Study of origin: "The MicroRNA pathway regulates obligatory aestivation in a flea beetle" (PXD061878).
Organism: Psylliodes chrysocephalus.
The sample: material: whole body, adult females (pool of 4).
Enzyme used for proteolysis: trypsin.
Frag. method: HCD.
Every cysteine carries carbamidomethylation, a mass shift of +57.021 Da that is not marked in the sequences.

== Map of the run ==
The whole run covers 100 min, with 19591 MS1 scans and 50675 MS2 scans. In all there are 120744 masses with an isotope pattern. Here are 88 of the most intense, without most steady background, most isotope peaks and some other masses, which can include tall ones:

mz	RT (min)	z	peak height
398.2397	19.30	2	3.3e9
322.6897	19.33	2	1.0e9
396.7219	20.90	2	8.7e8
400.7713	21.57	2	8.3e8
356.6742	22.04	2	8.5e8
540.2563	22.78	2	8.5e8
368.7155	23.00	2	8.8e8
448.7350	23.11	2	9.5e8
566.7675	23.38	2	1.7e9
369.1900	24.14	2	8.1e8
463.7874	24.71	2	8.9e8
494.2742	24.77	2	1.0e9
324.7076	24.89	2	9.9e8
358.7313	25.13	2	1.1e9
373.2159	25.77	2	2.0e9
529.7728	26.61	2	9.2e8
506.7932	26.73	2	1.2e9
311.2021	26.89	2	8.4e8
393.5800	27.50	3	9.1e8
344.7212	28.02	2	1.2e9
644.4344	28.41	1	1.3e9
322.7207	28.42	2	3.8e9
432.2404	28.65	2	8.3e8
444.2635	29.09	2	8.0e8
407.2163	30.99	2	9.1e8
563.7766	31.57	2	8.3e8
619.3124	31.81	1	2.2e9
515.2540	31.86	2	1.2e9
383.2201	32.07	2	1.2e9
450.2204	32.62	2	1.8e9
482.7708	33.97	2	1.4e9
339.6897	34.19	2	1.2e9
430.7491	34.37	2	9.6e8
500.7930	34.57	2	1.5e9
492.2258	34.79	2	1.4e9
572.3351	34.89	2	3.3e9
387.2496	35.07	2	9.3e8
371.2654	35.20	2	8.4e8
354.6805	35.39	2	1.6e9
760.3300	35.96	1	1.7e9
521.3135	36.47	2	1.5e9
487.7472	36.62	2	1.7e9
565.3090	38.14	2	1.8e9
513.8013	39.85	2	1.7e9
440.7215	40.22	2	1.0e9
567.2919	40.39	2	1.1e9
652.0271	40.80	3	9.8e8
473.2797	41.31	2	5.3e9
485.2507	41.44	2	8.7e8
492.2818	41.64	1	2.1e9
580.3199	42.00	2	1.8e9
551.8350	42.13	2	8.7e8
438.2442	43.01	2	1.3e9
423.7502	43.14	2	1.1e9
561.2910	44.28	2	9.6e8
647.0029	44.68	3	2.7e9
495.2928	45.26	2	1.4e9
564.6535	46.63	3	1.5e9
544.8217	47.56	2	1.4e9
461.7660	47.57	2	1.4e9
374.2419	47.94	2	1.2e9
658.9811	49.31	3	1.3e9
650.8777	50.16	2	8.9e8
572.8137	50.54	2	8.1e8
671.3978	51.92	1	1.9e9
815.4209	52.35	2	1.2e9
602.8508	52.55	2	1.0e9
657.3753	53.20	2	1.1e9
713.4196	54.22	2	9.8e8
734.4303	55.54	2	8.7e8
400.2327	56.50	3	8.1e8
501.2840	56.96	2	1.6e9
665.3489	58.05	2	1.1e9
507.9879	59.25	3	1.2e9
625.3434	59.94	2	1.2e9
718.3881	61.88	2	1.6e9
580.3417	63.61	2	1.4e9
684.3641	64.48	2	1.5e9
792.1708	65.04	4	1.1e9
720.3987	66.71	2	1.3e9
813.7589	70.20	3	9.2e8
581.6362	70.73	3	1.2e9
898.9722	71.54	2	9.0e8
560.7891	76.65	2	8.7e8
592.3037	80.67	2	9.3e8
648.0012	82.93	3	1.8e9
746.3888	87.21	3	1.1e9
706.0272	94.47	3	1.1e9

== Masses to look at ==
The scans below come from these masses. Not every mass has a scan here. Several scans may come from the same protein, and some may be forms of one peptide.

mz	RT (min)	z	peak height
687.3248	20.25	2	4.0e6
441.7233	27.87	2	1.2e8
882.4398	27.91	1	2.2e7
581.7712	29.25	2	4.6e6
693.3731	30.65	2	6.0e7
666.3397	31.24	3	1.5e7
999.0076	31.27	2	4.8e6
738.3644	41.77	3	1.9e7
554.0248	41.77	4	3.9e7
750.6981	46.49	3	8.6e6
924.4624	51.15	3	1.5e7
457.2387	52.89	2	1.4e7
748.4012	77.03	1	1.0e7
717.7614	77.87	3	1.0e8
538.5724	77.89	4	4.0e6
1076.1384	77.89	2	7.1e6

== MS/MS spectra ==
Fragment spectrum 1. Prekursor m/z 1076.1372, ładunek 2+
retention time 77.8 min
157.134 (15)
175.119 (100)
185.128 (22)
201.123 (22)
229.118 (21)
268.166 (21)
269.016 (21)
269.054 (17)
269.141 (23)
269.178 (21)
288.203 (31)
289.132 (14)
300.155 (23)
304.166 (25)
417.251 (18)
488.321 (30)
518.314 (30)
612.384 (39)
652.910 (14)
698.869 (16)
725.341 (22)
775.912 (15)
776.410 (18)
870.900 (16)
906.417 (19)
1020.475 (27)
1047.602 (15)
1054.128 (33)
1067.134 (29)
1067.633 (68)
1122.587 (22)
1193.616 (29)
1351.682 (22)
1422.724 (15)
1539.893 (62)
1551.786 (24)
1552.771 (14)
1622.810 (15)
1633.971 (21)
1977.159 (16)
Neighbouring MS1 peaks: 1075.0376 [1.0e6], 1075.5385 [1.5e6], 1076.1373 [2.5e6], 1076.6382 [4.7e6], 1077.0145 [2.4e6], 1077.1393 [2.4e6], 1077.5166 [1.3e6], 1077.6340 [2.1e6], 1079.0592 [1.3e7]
Best match: LTALGRPQLLLQLSEVIMR
Assignment confidence: 0.60
Next best: none in contention
Peaks accounted for:
mz,ion
157.134,internal AL-CO
175.119,y1
185.128,internal AL
201.123,internal LS
229.118,internal EV
268.166,b3-H2O
289.132,y2-NH3
518.314,y4
612.384,b6
652.910,b12^2
1067.134,precursor-H2O^2
1067.633,precursor-NH3^2
1539.893,y13
1633.971,b15
1977.159,b18

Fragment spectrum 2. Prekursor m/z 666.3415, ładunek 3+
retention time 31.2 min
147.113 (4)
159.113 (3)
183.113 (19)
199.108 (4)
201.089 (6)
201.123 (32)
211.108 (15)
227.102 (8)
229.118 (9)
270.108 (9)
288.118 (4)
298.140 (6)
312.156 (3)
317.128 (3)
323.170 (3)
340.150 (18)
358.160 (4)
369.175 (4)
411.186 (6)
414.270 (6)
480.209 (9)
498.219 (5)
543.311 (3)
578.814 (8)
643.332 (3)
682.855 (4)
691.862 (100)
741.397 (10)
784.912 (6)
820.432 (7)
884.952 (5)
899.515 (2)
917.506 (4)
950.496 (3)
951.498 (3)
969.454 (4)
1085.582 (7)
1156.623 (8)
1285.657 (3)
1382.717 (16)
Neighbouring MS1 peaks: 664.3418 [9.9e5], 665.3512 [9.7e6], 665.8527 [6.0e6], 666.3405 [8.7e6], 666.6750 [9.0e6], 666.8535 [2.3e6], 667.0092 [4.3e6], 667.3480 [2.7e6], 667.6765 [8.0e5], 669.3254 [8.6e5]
Best match: EVEASVPEAGEEKVEGPLK
Assignment confidence: 0.99
Next best: none in contention
Peaks accounted for:
mz,ion
147.113,y1
199.108,internal PE-CO
201.123,a2
211.108,b2-H2O
227.102,internal PE
229.118,b2
270.108,internal EAS-H2O
288.118,internal EAS
298.140,internal PEA
340.150,b3-H2O
358.160,b3
411.186,b4-H2O
414.270,y4
498.219,b5-H2O
543.311,y5
578.814,y11^2
643.332,y12^2
682.855,y13-H2O^2
691.862,y13^2
741.397,y14^2
784.912,y15^2
820.432,y16^2
884.952,y17^2
899.515,y8
969.454,b10
1085.582,y10
1156.623,y11
1285.657,y12
1382.717,y13

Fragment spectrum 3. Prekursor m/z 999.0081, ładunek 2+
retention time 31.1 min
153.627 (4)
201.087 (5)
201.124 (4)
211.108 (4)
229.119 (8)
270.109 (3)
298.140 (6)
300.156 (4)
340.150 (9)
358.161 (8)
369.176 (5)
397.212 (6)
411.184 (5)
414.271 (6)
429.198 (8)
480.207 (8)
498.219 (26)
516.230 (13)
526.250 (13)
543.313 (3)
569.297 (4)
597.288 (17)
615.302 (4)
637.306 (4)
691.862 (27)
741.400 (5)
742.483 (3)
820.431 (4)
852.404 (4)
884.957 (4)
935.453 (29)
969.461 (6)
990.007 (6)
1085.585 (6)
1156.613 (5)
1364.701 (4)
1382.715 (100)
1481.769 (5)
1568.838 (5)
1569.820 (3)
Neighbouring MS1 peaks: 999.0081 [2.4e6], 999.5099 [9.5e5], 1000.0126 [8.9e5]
Same neutral mass as scan 2, at another charge and at about the same time. The peaks in common include that scan's y5, y10, y11, y13, y13^2, y14^2, y16^2 and y17^2.
Best match: EVEASVPEAGEEKVEGPLK
Assignment confidence: 0.99
Next best: none in contention
Peaks accounted for:
mz,ion
201.087,internal EA
201.124,a2
211.108,b2-H2O
229.119,b2
298.140,internal PEA
300.156,internal VEA
340.150,b3-H2O
358.161,b3
411.184,b4-H2O
414.271,y4
429.198,b4
498.219,b5-H2O
516.230,b5
543.313,y5
597.288,b6-H2O
615.302,b6
691.862,y13^2
741.400,y14^2
820.431,y16^2
884.957,y17^2
969.461,b10
990.007,precursor-H2O^2
1085.585,y10
1156.613,y11
1364.701,y13-H2O
1382.715,y13

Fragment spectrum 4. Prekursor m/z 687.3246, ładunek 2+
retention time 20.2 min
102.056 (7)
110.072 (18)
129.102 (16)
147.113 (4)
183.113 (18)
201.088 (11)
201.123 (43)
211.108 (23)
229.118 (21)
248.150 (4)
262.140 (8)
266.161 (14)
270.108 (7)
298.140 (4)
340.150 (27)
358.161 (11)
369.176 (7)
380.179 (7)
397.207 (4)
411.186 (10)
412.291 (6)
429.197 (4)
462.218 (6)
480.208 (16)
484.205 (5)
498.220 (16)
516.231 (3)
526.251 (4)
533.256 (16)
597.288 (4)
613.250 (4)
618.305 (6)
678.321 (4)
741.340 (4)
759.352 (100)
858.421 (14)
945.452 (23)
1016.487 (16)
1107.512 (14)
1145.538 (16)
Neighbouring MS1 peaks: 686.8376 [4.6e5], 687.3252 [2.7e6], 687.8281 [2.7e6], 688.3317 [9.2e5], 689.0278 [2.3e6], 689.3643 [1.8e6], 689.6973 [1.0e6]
Relative to scan 3, the neutral mass is about 623.37 Da lighter. Shared peaks include scan 3's b2, b3, b4 and b5. Moved by the same mass, divided by the ion's charge: that scan's y10 to 462.218 (y4 here), y11 to 533.256 (y5 here), y13 to 759.352 (y7 here), y13^2 to 380.179 (y7^2 here).
Best match: EVEASVPEAGEEK
Assignment confidence: 0.99
Next best: none in contention
Peaks accounted for:
mz,ion
102.056,a1
129.102,y1-H2O
147.113,y1
201.088,internal EA
201.123,a2
211.108,b2-H2O
229.118,b2
298.140,internal PEA
340.150,b3-H2O
358.161,b3
380.179,y7^2
397.207,internal VPEA
411.186,b4-H2O
429.197,b4
462.218,y4
484.205,internal PEAGE
498.220,b5-H2O
516.231,b5
533.256,y5
597.288,b6-H2O
613.250,internal PEAGEE
678.321,precursor-H2O^2
741.340,y7-H2O
759.352,y7
858.421,y8
945.452,y9
1016.487,y10
1145.538,y11

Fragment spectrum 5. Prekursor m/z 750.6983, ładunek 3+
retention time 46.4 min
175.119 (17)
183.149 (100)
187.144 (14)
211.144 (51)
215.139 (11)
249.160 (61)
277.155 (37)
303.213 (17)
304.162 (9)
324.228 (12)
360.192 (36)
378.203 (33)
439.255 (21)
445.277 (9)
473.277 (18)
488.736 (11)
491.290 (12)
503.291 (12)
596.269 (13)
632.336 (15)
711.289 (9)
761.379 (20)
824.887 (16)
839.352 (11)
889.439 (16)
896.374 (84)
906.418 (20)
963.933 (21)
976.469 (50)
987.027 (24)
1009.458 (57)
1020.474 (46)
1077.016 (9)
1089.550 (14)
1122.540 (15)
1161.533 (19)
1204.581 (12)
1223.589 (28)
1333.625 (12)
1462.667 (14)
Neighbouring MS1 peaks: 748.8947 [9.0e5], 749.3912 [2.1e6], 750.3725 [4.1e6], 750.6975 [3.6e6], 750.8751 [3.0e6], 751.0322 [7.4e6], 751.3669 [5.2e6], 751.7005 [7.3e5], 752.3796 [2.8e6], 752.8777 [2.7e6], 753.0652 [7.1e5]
Best match: PILDYSVEEDISQEEAEKR
Assignment confidence: 0.99
Next best: none in contention
Peaks accounted for:
mz,ion
175.119,y1
183.149,a2
211.144,b2
303.213,y2
324.228,b3
439.255,b4
488.736,y8^2
503.291,y4
632.336,y5
761.379,y6
824.887,y14^2
889.439,y7
906.418,y15^2
963.933,y16^2
976.469,y8
1020.474,y17^2
1077.016,y18^2
1089.550,y9
1161.533,b10
1204.581,y10
1333.625,y11
1462.667,y12

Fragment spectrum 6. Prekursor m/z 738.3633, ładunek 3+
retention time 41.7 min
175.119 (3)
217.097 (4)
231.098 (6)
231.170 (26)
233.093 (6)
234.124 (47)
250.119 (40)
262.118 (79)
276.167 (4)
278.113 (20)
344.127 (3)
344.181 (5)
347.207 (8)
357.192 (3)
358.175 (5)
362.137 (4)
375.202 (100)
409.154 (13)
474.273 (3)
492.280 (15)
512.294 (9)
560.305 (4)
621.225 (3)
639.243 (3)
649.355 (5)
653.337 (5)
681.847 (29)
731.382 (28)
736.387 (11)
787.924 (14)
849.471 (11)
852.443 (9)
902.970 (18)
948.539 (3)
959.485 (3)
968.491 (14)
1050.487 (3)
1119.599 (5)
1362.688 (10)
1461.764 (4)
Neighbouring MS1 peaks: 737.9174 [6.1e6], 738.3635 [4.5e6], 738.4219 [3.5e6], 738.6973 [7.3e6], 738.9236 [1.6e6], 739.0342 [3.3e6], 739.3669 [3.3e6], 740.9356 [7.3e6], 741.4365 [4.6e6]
Best match: NYMTEIVGGEGNVLSHHVTR
Assignment confidence: 0.99
Next best: none in contention
Peaks accounted for:
mz,ion
175.119,y1
231.098,internal TE
250.119,a2
276.167,y2
278.113,b2
344.127,internal MTE-H2O
344.181,internal TEI
362.137,internal MTE
409.154,b3
512.294,y4
560.305,y10^2
639.243,b5
649.355,y5
653.337,y12^2
681.847,y13^2
731.382,y14^2
736.387,y6
787.924,y15^2
849.471,y7
852.443,y16^2
902.970,y17^2
948.539,y8
959.485,y18-H2O^2
968.491,y18^2
1119.599,y10
1362.688,y13
1461.764,y14

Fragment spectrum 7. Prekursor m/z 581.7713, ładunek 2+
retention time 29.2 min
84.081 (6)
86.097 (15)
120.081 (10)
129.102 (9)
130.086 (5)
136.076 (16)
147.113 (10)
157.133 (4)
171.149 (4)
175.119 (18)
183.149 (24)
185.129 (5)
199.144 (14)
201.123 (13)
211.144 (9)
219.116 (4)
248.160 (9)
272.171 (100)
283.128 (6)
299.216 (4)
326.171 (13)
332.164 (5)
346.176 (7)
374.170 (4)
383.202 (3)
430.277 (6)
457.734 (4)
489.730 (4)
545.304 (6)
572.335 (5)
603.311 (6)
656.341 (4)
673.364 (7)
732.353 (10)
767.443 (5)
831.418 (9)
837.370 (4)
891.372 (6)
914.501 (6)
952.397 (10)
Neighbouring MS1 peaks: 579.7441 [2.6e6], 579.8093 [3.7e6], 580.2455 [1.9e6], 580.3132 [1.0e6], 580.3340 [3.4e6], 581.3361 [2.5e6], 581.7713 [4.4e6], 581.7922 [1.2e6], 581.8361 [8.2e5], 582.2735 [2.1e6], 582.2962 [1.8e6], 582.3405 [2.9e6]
Best match: PLDTSFDDPR
Assignment confidence: 0.45
Next best: none in contention
Peaks accounted for:
mz,ion
86.097,immonium L/I
120.081,immonium F
175.119,y1
183.149,a2
211.144,b2
272.171,y2
326.171,b3
837.370,y7
891.372,b8
952.397,y8

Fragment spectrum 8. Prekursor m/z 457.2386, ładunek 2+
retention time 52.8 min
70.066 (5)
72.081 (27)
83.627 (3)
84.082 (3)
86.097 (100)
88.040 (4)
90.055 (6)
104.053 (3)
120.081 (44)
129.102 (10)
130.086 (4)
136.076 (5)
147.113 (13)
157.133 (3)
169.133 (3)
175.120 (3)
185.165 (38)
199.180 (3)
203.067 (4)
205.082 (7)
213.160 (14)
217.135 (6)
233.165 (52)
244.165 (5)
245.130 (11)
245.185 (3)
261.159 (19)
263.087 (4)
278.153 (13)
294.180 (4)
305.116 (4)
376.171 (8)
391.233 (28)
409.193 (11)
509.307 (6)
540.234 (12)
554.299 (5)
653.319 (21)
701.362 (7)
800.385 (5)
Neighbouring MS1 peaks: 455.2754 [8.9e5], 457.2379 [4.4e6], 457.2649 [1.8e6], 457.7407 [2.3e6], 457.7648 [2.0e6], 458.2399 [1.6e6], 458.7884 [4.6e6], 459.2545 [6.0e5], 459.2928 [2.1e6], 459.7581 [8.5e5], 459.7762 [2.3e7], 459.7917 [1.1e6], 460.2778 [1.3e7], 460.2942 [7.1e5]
Best match: LFIMMMK
Assignment confidence: 0.99
Next best: none in contention
Peaks accounted for:
mz,ion
84.082,immonium K-NH3
86.097,immonium L/I
104.053,immonium M
120.081,immonium F
129.102,y1-H2O
130.086,y1-NH3
147.113,y1
217.135,internal IM-CO
233.165,a2
245.130,internal IM
261.159,b2
263.087,internal MM
278.153,y2
376.171,internal IMM
409.193,y3
540.234,y4
653.319,y5
800.385,y6

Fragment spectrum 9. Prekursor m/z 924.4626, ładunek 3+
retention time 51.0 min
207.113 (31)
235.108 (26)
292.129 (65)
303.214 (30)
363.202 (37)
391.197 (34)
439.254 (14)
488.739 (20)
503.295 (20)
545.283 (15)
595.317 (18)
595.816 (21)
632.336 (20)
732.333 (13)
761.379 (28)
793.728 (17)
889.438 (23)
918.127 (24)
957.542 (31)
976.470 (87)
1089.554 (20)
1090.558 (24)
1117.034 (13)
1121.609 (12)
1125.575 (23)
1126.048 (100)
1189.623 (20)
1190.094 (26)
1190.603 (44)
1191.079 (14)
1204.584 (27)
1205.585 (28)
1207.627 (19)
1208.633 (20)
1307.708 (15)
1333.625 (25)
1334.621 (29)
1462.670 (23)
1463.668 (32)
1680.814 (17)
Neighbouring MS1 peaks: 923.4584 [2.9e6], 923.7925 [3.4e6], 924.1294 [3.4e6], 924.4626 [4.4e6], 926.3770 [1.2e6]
Best match: SFGVKPILDYSVEEDISQEEAEKR at M+3
Assignment confidence: 0.99
Next best: none in contention
Peaks accounted for:
mz,ion
207.113,a2
235.108,b2
292.129,b3
303.214,y2
363.202,a4
391.197,b4
439.254,internal PILD
488.739,y8^2
503.295,y4
545.283,y9^2
595.317,b11-H2O^2
595.816,b11-H2O^2+i
632.336,y5
761.379,y6
889.438,y7
957.542,b9
976.470,y8
1089.554,y9
1090.558,y9+i
1117.034,y19-NH3^2
1189.623,b11-H2O
1190.603,b11-NH3
1204.584,y10
1205.585,y10+i
1207.627,b11
1208.633,b11+i
1333.625,y11
1334.621,y11+i
1462.670,y12
1463.668,y12+i

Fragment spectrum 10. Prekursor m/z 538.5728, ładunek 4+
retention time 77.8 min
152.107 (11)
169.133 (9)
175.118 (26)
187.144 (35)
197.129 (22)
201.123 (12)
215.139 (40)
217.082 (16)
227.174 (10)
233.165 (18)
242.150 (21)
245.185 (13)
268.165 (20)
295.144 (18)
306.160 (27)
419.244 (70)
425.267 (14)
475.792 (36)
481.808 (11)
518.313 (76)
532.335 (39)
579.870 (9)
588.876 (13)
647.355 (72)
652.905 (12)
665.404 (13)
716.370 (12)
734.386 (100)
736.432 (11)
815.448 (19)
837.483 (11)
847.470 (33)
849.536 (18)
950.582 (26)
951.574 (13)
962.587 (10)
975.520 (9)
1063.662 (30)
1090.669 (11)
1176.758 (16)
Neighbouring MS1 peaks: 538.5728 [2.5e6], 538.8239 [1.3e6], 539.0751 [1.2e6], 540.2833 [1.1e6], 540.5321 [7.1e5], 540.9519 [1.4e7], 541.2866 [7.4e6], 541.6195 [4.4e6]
Best match: LTALGRPQLLLQLSEVIMR
Assignment confidence: 0.99
Next best: none in contention
Peaks accounted for:
mz,ion
175.118,y1
187.144,a2
197.129,b2-H2O
201.123,internal LS
215.139,b2
217.082,internal SE
227.174,internal LL
242.150,internal QL
268.165,b3-H2O
306.160,y2
419.244,y3
475.792,b9^2
518.313,y4
532.335,b10^2
579.870,b11-H2O^2
588.876,b11^2
647.355,y5
652.905,b12^2
716.370,y6-H2O
734.386,y6
847.470,y7
950.582,b9
1063.662,b10

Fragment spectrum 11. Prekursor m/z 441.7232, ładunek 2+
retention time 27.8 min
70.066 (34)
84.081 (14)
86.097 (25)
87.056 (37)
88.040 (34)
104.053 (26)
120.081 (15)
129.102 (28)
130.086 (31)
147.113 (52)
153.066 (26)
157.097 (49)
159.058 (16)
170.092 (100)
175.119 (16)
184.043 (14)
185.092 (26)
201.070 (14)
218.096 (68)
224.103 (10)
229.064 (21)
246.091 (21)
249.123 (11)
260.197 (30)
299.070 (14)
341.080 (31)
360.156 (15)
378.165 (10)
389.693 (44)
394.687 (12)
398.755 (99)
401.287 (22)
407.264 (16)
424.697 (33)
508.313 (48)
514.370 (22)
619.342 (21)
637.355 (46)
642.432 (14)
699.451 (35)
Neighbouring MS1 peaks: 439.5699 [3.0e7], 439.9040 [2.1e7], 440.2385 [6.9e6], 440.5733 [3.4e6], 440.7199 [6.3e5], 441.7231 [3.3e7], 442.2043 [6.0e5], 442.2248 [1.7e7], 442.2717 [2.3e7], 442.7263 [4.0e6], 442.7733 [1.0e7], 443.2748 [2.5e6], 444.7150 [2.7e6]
Best match: NMETFIK
Assignment confidence: 0.99
Next best: none in contention
Peaks accounted for:
mz,ion
84.081,immonium K-NH3
86.097,immonium L/I
87.056,a1
104.053,immonium M
120.081,immonium F
129.102,y1-H2O
130.086,y1-NH3
147.113,y1
218.096,a2
229.064,b2-NH3
246.091,b2
260.197,y2
360.156,internal ETF-H2O
378.165,internal ETF
407.264,y3
508.313,y4
619.342,y5-H2O
637.355,y5
Probable co-eluting peptide: SPGQILLR (2+), giving y1 175.119, b2 185.092, y3 401.287, y4 514.370, y5 642.432, y6 699.451

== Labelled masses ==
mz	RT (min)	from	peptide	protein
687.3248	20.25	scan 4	EVEASVPEAGEEK	Proline dehydrogenase (A0A9P0D8L2)
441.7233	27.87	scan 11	NMETFIK	Proline dehydrogenase (A0A9P0D8L2)
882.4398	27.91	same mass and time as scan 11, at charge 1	NMETFIK	Proline dehydrogenase (A0A9P0D8L2)
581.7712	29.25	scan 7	PLDTSFDDPR (only a guess)	Proline dehydrogenase (A0A9P0D8L2), if the peptide is right
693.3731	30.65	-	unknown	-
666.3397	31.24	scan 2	EVEASVPEAGEEKVEGPLK	Proline dehydrogenase (A0A9P0D8L2)
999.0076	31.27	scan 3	EVEASVPEAGEEKVEGPLK	Proline dehydrogenase (A0A9P0D8L2)
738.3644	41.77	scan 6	NYMTEIVGGEGNVLSHHVTR	Proline dehydrogenase (A0A9P0D8L2)
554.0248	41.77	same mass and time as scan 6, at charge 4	NYMTEIVGGEGNVLSHHVTR	Proline dehydrogenase (A0A9P0D8L2)
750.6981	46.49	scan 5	PILDYSVEEDISQEEAEKR	Proline dehydrogenase (A0A9P0D8L2)
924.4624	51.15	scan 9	SFGVKPILDYSVEEDISQEEAEKR at M+3	Proline dehydrogenase (A0A9P0D8L2)
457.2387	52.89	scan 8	LFIMMMK	Proline dehydrogenase (A0A9P0D8L2)
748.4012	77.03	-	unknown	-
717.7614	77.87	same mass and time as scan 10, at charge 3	LTALGRPQLLLQLSEVIMR	Proline dehydrogenase (A0A9P0D8L2)
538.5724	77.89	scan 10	LTALGRPQLLLQLSEVIMR	Proline dehydrogenase (A0A9P0D8L2)
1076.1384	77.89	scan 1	LTALGRPQLLLQLSEVIMR (uncertain)	Proline dehydrogenase (A0A9P0D8L2), if the peptide is right

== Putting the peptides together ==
- Scans 2, 3, 4, 5, 6, 8, 9, 10 and 11: 8 peptides of Proline dehydrogenase (PSYICH_LOCUS14308, A0A9P0D8L2). These scans cover residues 117-123, 148-190, 222-228, 254-272 and 275-294 of its 625 residues. Scans 1 and 7 may belong here too.